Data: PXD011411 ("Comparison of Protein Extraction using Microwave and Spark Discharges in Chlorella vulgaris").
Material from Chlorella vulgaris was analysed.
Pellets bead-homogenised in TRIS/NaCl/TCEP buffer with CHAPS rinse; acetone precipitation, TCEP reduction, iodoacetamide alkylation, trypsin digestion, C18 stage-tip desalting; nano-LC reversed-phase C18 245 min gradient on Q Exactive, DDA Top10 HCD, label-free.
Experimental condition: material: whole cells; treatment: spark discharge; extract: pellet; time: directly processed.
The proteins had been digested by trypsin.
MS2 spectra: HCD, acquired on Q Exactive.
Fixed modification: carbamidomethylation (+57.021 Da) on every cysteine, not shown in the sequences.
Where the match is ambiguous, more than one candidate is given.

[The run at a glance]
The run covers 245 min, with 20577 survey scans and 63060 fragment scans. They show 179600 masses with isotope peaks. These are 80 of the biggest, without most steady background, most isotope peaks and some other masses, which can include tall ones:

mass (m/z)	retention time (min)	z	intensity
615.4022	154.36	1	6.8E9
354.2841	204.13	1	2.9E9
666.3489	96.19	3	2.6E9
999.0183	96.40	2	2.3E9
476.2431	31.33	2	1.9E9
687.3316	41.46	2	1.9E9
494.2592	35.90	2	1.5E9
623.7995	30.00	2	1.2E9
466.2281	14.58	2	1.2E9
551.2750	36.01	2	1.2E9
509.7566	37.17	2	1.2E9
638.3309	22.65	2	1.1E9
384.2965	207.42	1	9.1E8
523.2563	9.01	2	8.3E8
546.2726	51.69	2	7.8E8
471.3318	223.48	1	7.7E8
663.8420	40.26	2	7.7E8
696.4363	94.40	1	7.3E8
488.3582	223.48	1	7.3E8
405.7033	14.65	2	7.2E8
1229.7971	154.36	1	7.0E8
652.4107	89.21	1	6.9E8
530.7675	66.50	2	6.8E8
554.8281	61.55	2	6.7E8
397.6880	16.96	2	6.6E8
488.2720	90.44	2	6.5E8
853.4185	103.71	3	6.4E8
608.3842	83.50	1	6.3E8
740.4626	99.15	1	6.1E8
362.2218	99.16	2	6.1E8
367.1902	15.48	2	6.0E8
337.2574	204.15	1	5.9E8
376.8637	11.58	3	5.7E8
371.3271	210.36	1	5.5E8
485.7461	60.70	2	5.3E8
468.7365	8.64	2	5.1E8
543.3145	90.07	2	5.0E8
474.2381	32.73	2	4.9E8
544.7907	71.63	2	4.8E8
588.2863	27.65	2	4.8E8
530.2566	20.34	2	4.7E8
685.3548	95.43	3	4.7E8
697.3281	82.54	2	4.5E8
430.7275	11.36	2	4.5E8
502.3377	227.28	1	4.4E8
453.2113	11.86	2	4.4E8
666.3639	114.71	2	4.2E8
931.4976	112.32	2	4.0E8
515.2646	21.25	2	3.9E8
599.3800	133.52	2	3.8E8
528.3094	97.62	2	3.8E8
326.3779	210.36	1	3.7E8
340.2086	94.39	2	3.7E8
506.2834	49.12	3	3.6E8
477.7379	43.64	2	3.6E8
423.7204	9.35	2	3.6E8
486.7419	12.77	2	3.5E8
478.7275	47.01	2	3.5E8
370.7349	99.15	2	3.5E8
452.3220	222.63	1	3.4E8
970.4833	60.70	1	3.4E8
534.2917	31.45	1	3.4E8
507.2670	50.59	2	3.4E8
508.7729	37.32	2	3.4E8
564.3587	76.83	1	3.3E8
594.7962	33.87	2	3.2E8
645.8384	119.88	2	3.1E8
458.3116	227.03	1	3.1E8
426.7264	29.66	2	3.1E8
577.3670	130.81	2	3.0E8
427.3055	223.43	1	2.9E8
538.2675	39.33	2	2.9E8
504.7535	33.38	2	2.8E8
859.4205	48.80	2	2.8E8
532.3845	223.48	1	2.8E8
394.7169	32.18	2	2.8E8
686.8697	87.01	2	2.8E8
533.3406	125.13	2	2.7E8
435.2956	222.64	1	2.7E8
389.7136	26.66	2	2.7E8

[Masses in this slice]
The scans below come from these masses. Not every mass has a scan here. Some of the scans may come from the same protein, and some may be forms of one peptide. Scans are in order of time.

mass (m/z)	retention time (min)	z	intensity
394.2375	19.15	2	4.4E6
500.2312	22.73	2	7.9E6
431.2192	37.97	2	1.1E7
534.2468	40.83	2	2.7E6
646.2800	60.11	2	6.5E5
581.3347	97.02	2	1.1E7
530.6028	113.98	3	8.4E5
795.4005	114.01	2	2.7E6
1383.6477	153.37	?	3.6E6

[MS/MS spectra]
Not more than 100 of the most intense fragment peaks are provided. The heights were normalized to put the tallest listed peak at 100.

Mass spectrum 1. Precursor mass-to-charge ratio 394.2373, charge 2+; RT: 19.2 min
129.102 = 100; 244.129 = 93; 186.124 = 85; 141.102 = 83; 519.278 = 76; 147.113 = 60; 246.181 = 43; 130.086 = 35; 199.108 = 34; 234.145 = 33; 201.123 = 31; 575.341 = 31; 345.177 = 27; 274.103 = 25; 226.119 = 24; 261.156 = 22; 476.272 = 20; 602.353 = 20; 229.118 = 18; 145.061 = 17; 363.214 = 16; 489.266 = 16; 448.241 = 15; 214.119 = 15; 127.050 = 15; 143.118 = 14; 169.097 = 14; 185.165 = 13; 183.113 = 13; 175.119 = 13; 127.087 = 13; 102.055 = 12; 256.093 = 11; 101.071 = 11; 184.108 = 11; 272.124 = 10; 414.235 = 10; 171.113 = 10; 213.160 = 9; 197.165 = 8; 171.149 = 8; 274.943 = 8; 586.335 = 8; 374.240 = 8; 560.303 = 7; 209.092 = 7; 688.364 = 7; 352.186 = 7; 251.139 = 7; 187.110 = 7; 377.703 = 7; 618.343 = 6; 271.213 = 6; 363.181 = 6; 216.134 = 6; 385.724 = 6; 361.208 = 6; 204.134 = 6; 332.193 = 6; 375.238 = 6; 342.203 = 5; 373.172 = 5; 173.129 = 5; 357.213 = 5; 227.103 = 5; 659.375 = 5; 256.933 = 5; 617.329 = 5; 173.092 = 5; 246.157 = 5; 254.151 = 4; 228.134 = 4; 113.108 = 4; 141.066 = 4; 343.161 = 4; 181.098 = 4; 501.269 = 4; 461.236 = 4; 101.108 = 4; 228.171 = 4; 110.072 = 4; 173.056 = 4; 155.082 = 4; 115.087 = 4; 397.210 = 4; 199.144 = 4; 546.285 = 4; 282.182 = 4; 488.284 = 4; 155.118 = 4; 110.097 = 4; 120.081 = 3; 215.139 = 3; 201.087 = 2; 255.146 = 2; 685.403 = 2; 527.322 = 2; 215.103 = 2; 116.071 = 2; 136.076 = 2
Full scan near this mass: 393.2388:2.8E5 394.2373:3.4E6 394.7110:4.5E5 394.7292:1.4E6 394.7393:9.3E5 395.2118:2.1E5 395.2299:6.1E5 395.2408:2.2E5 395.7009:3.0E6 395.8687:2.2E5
What each peak is:
| m/z | ion |
|---|---|
| 101.071 | immonium Q |
| 101.108 | a1 |
| 129.102 | y1-H2O |
| 130.086 | y1-NH3 |
| 147.113 | y1 |
| 169.097 | b2-NH3 |
| 186.124 | b2 |
| 199.108 | b4-NH3(2+) |
| 228.171 | y2-H2O |
| 246.181 | y2 |
| 357.213 | y3-NH3 |
| 374.240 | y3 |
| 385.724 | precursor-NH3(2+) |
| 397.210 | b4-NH3 |
| 414.235 | b4 |
| 602.353 | y5 |
| 659.375 | y6 |
Sequence: KGDLQVK
Confidence: likely
Other candidates: KGLDQVK (long shot)
The order of two neighbouring residues is in doubt.
Source protein: Uncharacterized protein (D9Q98_006178, A0A9D4TX56), if the peptide is right

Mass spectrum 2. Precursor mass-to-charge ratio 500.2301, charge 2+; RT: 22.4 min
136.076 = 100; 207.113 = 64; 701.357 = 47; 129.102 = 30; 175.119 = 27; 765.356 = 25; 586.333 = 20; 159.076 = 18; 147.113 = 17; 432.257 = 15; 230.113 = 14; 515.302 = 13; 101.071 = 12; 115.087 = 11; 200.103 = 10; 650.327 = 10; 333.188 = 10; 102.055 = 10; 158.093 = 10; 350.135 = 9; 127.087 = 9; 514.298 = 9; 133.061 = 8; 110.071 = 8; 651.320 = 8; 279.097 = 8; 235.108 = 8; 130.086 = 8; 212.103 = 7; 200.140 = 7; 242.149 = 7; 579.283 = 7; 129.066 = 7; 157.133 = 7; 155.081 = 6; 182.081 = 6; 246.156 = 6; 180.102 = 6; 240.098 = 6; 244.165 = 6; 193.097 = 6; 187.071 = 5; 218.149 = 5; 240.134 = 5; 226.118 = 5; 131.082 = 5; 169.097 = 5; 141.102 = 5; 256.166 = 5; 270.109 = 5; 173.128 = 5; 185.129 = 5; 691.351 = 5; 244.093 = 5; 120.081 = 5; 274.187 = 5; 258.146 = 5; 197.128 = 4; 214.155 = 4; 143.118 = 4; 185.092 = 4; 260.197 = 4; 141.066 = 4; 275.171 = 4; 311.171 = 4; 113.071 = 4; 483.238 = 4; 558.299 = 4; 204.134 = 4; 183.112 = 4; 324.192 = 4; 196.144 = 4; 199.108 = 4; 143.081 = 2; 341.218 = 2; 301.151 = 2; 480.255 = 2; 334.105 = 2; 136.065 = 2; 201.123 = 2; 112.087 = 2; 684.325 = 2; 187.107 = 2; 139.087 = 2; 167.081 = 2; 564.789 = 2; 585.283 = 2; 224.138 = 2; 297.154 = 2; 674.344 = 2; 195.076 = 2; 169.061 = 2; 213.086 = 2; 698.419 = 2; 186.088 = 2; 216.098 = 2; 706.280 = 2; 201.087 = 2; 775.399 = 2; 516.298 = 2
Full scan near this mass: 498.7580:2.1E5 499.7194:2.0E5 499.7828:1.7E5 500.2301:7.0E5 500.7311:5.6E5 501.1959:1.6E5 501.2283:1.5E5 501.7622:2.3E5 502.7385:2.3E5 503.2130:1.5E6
What each peak is:
| m/z | ion |
|---|---|
| 112.087 | immonium R-NH3 |
| 136.076 | immonium Y |
| 158.093 | y1-NH3 |
| 175.119 | y1 |
| 207.113 | a2 |
| 235.108 | b2 |
| 240.134 | internal-VSA-H2O |
| 246.156 | y2 |
| 258.146 | internal-VSA |
| 333.188 | y3 |
| 334.105 | internal-DAM[Oxidation] |
| 350.135 | b3 |
| 432.257 | y4 |
| 586.333 | y6-CH4SO |
| 650.327 | y6 |
| 701.357 | y7-CH4SO |
| 765.356 | y7 |
Sequence: AYDAM[Oxidation]VSAR
Confidence: near certain
Source protein: Uncharacterized protein (D9Q98_006178, A0A9D4TX56)
Probably mixed in: TGAALAPAAAGK, charge 2, m/z 499.78; its peaks: y1 147.113, b2 159.076, y2 204.134, b3 230.113, y3 275.171, b4 301.151, y6 514.298, y8 698.419

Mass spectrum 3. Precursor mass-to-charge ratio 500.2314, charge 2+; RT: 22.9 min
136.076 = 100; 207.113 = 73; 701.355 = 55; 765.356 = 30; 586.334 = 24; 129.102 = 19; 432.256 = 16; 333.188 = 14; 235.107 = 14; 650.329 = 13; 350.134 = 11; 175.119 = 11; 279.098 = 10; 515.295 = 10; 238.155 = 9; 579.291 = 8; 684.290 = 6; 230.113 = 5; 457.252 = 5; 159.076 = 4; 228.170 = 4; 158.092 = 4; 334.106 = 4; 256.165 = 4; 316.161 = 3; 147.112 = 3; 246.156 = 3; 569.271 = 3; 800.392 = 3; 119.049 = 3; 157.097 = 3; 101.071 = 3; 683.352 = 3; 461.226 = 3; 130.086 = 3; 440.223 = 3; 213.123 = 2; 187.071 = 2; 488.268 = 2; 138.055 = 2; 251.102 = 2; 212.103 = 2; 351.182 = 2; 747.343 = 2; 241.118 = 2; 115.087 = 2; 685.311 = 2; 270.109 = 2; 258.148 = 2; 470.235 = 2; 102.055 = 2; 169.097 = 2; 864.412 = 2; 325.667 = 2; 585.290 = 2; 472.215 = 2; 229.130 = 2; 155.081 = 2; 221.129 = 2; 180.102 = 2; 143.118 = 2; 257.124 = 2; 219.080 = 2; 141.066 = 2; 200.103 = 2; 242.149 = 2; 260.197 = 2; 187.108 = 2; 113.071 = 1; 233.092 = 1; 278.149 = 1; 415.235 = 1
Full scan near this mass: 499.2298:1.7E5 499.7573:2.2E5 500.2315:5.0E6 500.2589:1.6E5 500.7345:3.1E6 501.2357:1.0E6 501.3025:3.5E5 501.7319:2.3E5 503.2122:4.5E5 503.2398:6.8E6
Same precursor as scan 2. The peaks in common include that scan's b2, b3, y1, y2, y3, y4, y6 and y7.
What each peak is:
| m/z | ion |
|---|---|
| 136.076 | immonium Y |
| 141.066 | internal-SA-H2O |
| 158.092 | y1-NH3 |
| 159.076 | internal-SA |
| 169.097 | internal-VS-H2O |
| 175.119 | y1 |
| 187.071 | internal-DA |
| 187.108 | internal-VS |
| 207.113 | a2 |
| 219.080 | internal-AM[Oxidation] |
| 229.130 | y2-NH3 |
| 235.107 | b2 |
| 246.156 | y2 |
| 251.102 | internal-YD-CO |
| 279.098 | internal-YD |
| 316.161 | y3-NH3 |
| 325.667 | y6(2+) |
| 333.188 | y3 |
| 334.106 | internal-DAM[Oxidation] |
| 350.134 | b3 |
| 432.256 | y4 |
| 515.295 | y5-CH4SO |
| 579.291 | y5 |
| 586.334 | y6-CH4SO |
| 650.329 | y6 |
| 701.355 | y7-CH4SO |
| 747.343 | y7-H2O |
| 765.356 | y7 |
Sequence: AYDAM[Oxidation]VSAR
Confidence: near certain
Source protein: Uncharacterized protein (D9Q98_006178, A0A9D4TX56)

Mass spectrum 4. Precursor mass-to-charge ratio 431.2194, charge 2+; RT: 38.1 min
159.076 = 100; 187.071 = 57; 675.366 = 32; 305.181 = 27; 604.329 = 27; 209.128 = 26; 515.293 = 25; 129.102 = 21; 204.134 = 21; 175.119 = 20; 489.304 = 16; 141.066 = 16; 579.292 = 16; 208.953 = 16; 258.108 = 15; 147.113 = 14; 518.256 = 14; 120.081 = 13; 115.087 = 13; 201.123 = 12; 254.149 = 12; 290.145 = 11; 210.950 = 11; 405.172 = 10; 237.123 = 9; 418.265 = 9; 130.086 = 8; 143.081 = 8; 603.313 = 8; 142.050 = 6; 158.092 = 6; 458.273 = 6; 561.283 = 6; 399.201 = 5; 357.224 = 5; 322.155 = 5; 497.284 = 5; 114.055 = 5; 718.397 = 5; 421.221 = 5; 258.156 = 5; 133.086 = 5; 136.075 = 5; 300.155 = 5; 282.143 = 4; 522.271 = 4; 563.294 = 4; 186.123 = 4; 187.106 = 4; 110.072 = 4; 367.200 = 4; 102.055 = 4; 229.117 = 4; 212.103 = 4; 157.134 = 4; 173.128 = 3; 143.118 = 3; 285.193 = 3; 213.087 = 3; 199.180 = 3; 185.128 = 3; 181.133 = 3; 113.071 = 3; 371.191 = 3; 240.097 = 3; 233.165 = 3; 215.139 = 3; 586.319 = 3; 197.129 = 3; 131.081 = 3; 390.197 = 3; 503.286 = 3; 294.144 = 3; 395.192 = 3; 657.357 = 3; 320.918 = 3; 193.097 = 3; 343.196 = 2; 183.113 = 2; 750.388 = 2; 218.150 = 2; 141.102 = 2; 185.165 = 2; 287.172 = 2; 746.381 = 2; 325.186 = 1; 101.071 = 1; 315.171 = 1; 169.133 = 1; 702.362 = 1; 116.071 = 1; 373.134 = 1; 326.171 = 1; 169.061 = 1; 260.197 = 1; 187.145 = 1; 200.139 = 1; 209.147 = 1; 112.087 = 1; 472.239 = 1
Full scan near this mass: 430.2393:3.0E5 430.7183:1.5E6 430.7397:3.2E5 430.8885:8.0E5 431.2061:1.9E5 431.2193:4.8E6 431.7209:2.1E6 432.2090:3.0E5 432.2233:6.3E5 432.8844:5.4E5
What each peak is:
| m/z | ion |
|---|---|
| 115.087 | internal-AA-CO |
| 129.102 | y1-H2O |
| 130.086 | y1-NH3 |
| 143.081 | internal-AA |
| 147.113 | y1 |
| 157.134 | internal-AL-CO |
| 159.076 | a2 |
| 169.061 | b2-H2O |
| 185.128 | internal-AL |
| 186.123 | y2-H2O |
| 187.071 | b2 |
| 187.106 | y2-NH3 |
| 187.145 | internal-LT-CO |
| 197.129 | internal-LT-H2O |
| 201.123 | y4-NH3(2+) |
| 204.134 | y2 |
| 215.139 | internal-LT |
| 240.097 | b3-H2O |
| 258.108 | b3 |
| 287.172 | y3-H2O |
| 300.155 | internal-DAL |
| 305.181 | y3 |
| 343.196 | internal-ALTG |
| 371.191 | internal-ADAL |
| 373.134 | b4 |
| 418.265 | y4 |
| 489.304 | y5 |
| 586.319 | y6-H2O |
| 604.329 | y6 |
| 657.357 | y7-H2O |
| 675.366 | y7 |
Sequence: DAADALTGK
Confidence: near certain
Source protein: Uncharacterized protein (D9Q98_006178, A0A9D4TX56)

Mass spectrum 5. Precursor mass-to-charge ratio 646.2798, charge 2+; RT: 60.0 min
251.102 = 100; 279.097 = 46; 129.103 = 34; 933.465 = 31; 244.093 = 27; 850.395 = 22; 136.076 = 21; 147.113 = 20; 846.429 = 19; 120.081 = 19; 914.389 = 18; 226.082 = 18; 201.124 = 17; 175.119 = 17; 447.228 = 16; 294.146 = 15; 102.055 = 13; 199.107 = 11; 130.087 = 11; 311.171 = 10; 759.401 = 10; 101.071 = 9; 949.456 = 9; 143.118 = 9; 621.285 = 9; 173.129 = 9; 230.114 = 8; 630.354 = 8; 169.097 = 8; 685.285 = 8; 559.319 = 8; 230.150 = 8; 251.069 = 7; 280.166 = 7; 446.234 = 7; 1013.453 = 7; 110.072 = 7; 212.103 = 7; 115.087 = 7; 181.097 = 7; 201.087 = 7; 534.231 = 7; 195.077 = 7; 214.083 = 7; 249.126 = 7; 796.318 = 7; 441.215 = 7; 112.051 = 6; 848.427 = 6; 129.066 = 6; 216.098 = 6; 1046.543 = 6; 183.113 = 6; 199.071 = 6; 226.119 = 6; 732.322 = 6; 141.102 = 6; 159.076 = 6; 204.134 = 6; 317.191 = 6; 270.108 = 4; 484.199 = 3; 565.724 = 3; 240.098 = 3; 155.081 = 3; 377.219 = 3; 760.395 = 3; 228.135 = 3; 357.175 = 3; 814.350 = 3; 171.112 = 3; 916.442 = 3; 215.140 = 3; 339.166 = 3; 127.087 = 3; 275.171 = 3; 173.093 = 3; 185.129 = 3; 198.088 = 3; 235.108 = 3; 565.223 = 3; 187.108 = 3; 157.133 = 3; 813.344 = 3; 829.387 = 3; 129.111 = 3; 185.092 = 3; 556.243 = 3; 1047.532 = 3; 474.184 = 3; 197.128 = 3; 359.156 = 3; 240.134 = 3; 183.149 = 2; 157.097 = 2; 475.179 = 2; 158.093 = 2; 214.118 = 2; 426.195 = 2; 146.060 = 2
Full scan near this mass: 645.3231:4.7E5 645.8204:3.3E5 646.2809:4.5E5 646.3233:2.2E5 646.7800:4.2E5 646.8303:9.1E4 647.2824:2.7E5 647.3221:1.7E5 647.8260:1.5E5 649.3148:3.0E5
What each peak is:
| m/z | ion |
|---|---|
| 101.071 | immonium Q |
| 102.055 | immonium E |
| 120.081 | immonium F |
| 129.103 | y1-H2O |
| 130.087 | y1-NH3 |
| 136.076 | immonium Y |
| 147.113 | y1 |
| 230.150 | y2-CH4SO |
| 251.102 | a2 |
| 279.097 | b2 |
| 294.146 | y2 |
| 359.156 | internal-TQE |
| 377.219 | y3-CH4SO |
| 441.215 | y3 |
| 474.184 | internal-TQED |
| 556.243 | y4 |
| 621.285 | y5-CH4SO |
| 685.285 | y5 |
| 796.318 | y6-NH3 |
| 813.344 | y6 |
| 850.395 | y7-CH4SO |
| 914.389 | y7 |
| 949.456 | y8-CH4SO |
| 1013.453 | y8 |
Sequence: DYVTQEDFM[Oxidation]K
Confidence: near certain
Source protein: AAA+ ATPase domain-containing protein (D9Q98_001069, A0A9D4TZI0)
Probably mixed in: ENISSEALEAAR, charge 2, m/z 645.32; its peaks: y1 175.119, b2 244.093, y3 317.191, b3 357.175, y4 446.234, y5 559.319, y6 630.354, y7 759.401, y8 846.429, y9 933.465, y10 1046.543

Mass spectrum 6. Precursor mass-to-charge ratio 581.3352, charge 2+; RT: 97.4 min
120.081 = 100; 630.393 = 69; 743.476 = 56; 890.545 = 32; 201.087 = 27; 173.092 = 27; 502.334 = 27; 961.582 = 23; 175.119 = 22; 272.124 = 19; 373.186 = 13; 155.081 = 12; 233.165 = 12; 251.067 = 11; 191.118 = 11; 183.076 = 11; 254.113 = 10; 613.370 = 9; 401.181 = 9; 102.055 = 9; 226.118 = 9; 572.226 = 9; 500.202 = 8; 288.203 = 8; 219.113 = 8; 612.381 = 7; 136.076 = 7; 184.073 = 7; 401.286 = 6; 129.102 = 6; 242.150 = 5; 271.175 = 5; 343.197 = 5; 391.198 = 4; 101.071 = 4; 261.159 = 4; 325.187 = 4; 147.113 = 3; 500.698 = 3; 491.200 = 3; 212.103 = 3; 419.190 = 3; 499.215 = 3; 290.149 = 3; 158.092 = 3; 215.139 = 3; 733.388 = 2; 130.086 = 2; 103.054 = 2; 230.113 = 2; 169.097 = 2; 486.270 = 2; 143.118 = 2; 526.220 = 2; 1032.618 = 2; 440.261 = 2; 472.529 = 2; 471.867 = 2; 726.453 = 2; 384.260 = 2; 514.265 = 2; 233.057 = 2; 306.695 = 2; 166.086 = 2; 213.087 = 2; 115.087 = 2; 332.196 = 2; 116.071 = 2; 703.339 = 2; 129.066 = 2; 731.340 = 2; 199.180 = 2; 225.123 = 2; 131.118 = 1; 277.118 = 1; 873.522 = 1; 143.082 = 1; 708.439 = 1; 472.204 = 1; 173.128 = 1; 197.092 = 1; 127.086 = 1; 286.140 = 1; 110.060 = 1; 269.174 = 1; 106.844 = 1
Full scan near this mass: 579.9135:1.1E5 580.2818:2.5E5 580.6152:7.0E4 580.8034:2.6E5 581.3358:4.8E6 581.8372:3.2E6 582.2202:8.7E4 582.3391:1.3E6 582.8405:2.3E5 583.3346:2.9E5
What each peak is:
| m/z | ion |
|---|---|
| 101.071 | immonium Q |
| 102.055 | a1 |
| 115.087 | internal-AA-CO |
| 120.081 | immonium F |
| 143.082 | internal-AA |
| 158.092 | y1-NH3 |
| 173.092 | a2 |
| 175.119 | y1 |
| 183.076 | b2-H2O |
| 191.118 | internal-AF-CO |
| 201.087 | b2 |
| 212.103 | internal-QT-H2O |
| 215.139 | internal-TI |
| 219.113 | internal-AF |
| 230.113 | internal-QT |
| 233.165 | internal-FI-CO |
| 242.150 | internal-IQ |
| 254.113 | b3-H2O |
| 261.159 | internal-FI |
| 271.175 | y2-NH3 |
| 272.124 | b3 |
| 288.203 | y2 |
| 290.149 | internal-AAF |
| 306.695 | y5-H2O(2+) |
| 325.187 | internal-IQT-H2O |
| 332.196 | internal-AFI |
| 343.197 | internal-IQT |
| 384.260 | y3-NH3 |
| 391.198 | a4 |
| 401.181 | b4-H2O |
| 401.286 | y3 |
| 419.190 | b4 |
| 502.334 | y4 |
| 514.265 | b5-H2O |
| 612.381 | y5-H2O |
| 613.370 | y5-NH3 |
| 630.393 | y5 |
| 726.453 | y6-NH3 |
| 743.476 | y6 |
| 873.522 | y7-NH3 |
| 890.545 | y7 |
| 961.582 | y8 |
| 1032.618 | y9 |
Sequence: EAAFIQTIIR
Confidence: near certain
Source protein: Uncharacterized protein (D9Q98_006178, A0A9D4TX56)

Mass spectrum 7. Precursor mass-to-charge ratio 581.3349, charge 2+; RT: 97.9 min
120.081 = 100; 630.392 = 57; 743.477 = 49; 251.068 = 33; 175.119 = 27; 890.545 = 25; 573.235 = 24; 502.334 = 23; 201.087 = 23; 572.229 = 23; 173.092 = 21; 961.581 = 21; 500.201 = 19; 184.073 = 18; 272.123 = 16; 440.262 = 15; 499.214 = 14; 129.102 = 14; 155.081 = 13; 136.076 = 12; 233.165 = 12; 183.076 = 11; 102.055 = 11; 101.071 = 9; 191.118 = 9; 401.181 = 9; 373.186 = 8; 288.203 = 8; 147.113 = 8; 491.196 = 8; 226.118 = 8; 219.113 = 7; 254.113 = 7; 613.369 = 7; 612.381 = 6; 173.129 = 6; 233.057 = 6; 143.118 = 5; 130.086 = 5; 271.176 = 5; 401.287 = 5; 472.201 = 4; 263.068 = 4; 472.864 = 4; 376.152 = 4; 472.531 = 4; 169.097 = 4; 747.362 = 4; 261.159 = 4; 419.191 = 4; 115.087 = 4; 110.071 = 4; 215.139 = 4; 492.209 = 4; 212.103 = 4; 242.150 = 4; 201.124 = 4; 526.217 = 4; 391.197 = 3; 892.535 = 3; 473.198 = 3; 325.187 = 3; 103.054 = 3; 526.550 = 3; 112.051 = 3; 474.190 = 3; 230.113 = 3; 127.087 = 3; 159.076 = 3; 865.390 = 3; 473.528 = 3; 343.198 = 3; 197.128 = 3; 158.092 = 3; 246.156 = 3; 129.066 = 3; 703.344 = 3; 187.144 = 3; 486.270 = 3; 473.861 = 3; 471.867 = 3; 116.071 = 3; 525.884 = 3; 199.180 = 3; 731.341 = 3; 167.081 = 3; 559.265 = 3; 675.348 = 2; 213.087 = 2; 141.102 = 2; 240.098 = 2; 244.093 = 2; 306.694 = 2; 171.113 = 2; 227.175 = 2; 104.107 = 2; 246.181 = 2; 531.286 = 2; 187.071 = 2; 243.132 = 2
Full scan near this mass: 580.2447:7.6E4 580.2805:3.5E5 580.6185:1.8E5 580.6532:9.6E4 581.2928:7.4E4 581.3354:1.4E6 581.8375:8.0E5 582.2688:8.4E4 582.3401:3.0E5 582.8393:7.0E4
The same precursor as scan 6. Recurring here: that scan's y1, y2, y3, y4, y5, y6, y7 and y8.
What each peak is:
| m/z | ion |
|---|---|
| 101.071 | immonium Q |
| 102.055 | a1 |
| 120.081 | immonium F |
| 158.092 | y1-NH3 |
| 173.092 | a2 |
| 175.119 | y1 |
| 183.076 | b2-H2O |
| 187.144 | internal-TI-CO |
| 191.118 | internal-AF-CO |
| 197.128 | internal-TI-H2O |
| 199.180 | internal-II-CO |
| 201.087 | b2 |
| 212.103 | internal-QT-H2O |
| 215.139 | internal-TI |
| 219.113 | internal-AF |
| 227.175 | internal-II |
| 230.113 | internal-QT |
| 233.165 | internal-FI-CO |
| 242.150 | internal-IQ |
| 254.113 | b3-H2O |
| 261.159 | internal-FI |
| 271.176 | y2-NH3 |
| 272.123 | b3 |
| 288.203 | y2 |
| 306.694 | y5-H2O(2+) |
| 325.187 | internal-IQT-H2O |
| 343.198 | internal-IQT |
| 391.197 | a4 |
| 401.181 | b4-H2O |
| 401.287 | y3 |
| 419.191 | b4 |
| 502.334 | y4 |
| 612.381 | y5-H2O |
| 613.369 | y5-NH3 |
| 630.392 | y5 |
| 743.477 | y6 |
| 890.545 | y7 |
| 961.581 | y8 |
Sequence: EAAFIQTIIR
Confidence: near certain
Source protein: Uncharacterized protein (D9Q98_006178, A0A9D4TX56)

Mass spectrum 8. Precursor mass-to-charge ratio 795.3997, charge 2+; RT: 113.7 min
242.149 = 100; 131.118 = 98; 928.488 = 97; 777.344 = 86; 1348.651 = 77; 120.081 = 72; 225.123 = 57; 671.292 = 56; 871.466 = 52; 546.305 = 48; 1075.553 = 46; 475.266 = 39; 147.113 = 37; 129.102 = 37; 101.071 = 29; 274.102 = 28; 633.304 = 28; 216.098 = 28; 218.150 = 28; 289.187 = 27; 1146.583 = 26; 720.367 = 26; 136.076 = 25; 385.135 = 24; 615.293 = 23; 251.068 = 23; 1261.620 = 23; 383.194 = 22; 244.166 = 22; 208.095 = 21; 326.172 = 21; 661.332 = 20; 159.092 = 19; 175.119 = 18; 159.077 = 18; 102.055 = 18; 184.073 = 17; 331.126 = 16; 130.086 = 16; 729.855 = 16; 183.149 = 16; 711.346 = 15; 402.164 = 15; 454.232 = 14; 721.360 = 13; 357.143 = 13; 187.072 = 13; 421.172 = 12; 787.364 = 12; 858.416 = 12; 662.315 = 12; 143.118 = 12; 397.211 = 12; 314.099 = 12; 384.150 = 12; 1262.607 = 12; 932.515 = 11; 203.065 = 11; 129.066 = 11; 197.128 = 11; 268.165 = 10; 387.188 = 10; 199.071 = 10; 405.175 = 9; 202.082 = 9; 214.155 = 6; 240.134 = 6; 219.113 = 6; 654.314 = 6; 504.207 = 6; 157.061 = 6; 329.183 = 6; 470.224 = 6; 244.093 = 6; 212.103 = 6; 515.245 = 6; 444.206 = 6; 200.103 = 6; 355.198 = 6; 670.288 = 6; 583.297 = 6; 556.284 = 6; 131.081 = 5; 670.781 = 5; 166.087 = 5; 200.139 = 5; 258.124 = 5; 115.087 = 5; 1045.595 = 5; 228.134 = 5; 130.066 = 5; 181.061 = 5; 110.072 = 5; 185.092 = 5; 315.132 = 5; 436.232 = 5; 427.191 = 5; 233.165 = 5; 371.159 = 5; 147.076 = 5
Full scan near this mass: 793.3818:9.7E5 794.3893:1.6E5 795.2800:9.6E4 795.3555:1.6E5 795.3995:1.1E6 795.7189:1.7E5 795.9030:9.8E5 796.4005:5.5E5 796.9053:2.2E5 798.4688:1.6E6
What each peak is:
| m/z | ion |
|---|---|
| 101.071 | immonium Q |
| 120.081 | immonium F |
| 129.102 | y1-H2O |
| 130.086 | y1-NH3 |
| 147.113 | y1 |
| 159.077 | internal-DA-CO |
| 159.092 | immonium W |
| 187.072 | internal-DA |
| 200.139 | y2-H2O |
| 203.065 | internal-SD |
| 214.155 | a2 |
| 216.098 | internal-QS |
| 218.150 | y2 |
| 219.113 | internal-AF |
| 225.123 | b2-NH3 |
| 242.149 | b2 |
| 258.124 | internal-AW |
| 268.165 | internal-GPL |
| 274.102 | internal-SDA |
| 289.187 | y3 |
| 326.172 | internal-PLD |
| 329.183 | b3 |
| 331.126 | internal-QSD |
| 383.194 | internal-GPLD |
| 402.164 | internal-QSDA |
| 421.172 | internal-SDAF |
| 436.232 | y8(2+) |
| 444.206 | b4 |
| 475.266 | y4 |
| 515.245 | b5 |
| 546.305 | y5 |
| 661.332 | y6 |
| 662.315 | b6 |
| 729.855 | y14-H2O(2+) |
| 871.466 | y8 |
| 928.488 | y9 |
| 1075.553 | y10 |
| 1146.583 | y11 |
| 1261.620 | y12 |
| 1348.651 | y13 |
Sequence: IQSDAFGPLDAWAAK
Confidence: near certain
Source protein: Uncharacterized protein (D9Q98_006178, A0A9D4TX56)

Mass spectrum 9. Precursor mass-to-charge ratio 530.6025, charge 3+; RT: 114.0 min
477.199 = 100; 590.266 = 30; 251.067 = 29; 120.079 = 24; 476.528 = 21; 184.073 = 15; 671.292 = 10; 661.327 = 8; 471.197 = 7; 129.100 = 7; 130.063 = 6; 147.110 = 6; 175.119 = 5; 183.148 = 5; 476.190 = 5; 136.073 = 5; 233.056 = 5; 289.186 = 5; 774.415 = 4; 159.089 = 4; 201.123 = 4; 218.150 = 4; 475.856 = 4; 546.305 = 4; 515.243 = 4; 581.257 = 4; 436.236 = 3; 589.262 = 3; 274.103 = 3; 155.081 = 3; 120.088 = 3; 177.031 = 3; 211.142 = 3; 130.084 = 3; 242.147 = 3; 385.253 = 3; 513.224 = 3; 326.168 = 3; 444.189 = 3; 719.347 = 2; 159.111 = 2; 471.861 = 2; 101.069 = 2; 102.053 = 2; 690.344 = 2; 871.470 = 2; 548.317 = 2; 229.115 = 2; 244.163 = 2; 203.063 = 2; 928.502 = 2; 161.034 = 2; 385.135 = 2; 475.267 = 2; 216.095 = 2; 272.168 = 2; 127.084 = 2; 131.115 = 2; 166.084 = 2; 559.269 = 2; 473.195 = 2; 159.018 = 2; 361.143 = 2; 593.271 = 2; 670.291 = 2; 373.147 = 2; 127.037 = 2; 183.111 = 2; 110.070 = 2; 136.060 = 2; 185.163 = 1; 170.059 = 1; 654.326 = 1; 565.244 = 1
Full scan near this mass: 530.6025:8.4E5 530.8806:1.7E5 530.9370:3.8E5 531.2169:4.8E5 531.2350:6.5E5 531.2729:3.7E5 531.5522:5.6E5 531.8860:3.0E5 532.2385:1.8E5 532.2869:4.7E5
The same neutral mass as scan 8, at another charge and at about the same time. The peaks in common include that scan's y2, y3, y4, y5, y6, y8, y8(2+) and y9.
What each peak is:
| m/z | ion |
|---|---|
| 101.069 | immonium Q |
| 120.079 | immonium F |
| 130.084 | y1-NH3 |
| 147.110 | y1 |
| 159.089 | immonium W |
| 201.123 | y2-NH3 |
| 218.150 | y2 |
| 242.147 | b2 |
| 289.186 | y3 |
| 436.236 | y8(2+) |
| 475.267 | y4 |
| 515.243 | b5 |
| 546.305 | y5 |
| 661.327 | y6 |
| 719.347 | b7 |
| 774.415 | y7 |
| 871.470 | y8 |
| 928.502 | y9 |
Sequence: IQSDAFGPLDAWAAK
Confidence: near certain
Source protein: Uncharacterized protein (D9Q98_006178, A0A9D4TX56)

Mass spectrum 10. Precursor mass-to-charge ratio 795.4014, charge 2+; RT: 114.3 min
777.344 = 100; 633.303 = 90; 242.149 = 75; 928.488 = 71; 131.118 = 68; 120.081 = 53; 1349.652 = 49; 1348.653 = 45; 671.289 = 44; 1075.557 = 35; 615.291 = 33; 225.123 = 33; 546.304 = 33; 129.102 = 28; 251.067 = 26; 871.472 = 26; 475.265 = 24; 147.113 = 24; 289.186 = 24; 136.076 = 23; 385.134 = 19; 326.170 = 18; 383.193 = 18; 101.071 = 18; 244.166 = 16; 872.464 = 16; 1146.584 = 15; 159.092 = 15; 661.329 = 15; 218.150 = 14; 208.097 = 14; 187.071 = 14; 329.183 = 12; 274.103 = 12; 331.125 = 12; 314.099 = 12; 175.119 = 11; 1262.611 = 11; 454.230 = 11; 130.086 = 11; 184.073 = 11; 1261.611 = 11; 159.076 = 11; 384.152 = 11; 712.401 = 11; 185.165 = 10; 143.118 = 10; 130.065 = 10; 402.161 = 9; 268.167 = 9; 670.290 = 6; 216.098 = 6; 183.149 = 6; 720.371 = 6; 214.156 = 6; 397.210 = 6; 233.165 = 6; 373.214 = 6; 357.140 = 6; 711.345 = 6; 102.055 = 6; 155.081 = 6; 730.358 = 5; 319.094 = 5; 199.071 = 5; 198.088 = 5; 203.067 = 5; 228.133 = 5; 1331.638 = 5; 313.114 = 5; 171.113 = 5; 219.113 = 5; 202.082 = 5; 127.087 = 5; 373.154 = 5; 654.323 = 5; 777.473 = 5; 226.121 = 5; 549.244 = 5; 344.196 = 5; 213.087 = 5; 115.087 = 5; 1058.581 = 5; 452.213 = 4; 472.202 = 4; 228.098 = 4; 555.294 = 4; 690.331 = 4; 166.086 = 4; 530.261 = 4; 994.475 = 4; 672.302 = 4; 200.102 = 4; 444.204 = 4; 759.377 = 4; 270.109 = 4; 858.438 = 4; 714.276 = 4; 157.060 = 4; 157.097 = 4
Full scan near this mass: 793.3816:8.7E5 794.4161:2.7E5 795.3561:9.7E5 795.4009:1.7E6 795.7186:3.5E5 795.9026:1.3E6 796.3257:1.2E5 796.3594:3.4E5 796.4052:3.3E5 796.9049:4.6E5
Same neutral mass as scan 9, at another charge and at about the same time. Shared peaks include scan 9's y1, y2, y3, y4, y5, y6, y8 and y9.
What each peak is:
| m/z | ion |
|---|---|
| 101.071 | immonium Q |
| 120.081 | immonium F |
| 129.102 | y1-H2O |
| 130.086 | y1-NH3 |
| 147.113 | y1 |
| 159.092 | immonium W |
| 214.156 | a2 |
| 218.150 | y2 |
| 225.123 | b2-NH3 |
| 242.149 | b2 |
| 268.167 | internal-GPL |
| 274.103 | internal-SDA |
| 289.186 | y3 |
| 313.114 | internal-QSD-H2O |
| 326.170 | internal-PLD |
| 329.183 | b3 |
| 331.125 | internal-QSD |
| 383.193 | internal-GPLD |
| 397.210 | internal-PLDA |
| 402.161 | internal-QSDA |
| 444.204 | b4 |
| 475.265 | y4 |
| 546.304 | y5 |
| 654.323 | internal-PLDAWA |
| 661.329 | y6 |
| 871.472 | y8 |
| 928.488 | y9 |
| 1075.557 | y10 |
| 1146.584 | y11 |
| 1261.611 | y12 |
| 1262.611 | y12 iso1 |
| 1331.638 | y13-NH3 |
| 1348.653 | y13 |
| 1349.652 | y13 iso1 |
Sequence: IQSDAFGPLDAWAAK
Confidence: near certain
Source protein: Uncharacterized protein (D9Q98_006178, A0A9D4TX56)

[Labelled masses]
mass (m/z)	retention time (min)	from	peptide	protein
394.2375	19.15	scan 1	KGDLQVK (uncertain)	Uncharacterized protein (A0A9D4TX56), if the peptide is right
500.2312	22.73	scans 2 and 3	AYDAM[Oxidation]VSAR	Uncharacterized protein (A0A9D4TX56)
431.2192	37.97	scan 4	DAADALTGK	Uncharacterized protein (A0A9D4TX56)
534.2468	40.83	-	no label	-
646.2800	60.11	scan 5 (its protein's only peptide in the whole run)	DYVTQEDFM[Oxidation]K	AAA+ ATPase domain-containing protein (A0A9D4TZI0) (rests on one peptide)
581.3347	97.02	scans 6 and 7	EAAFIQTIIR	Uncharacterized protein (A0A9D4TX56)
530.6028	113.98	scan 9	IQSDAFGPLDAWAAK	Uncharacterized protein (A0A9D4TX56)
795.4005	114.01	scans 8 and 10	IQSDAFGPLDAWAAK	Uncharacterized protein (A0A9D4TX56)
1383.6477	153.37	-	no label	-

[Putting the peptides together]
- Scans 2, 3, 4, 6, 7, 8, 9 and 10: 4 peptides of Uncharacterized protein (D9Q98_006178, A0A9D4TX56). These scans cover residues 118-132, 146-154, 162-170 and 216-225 of its 304 residues. Scan 1 may belong here too.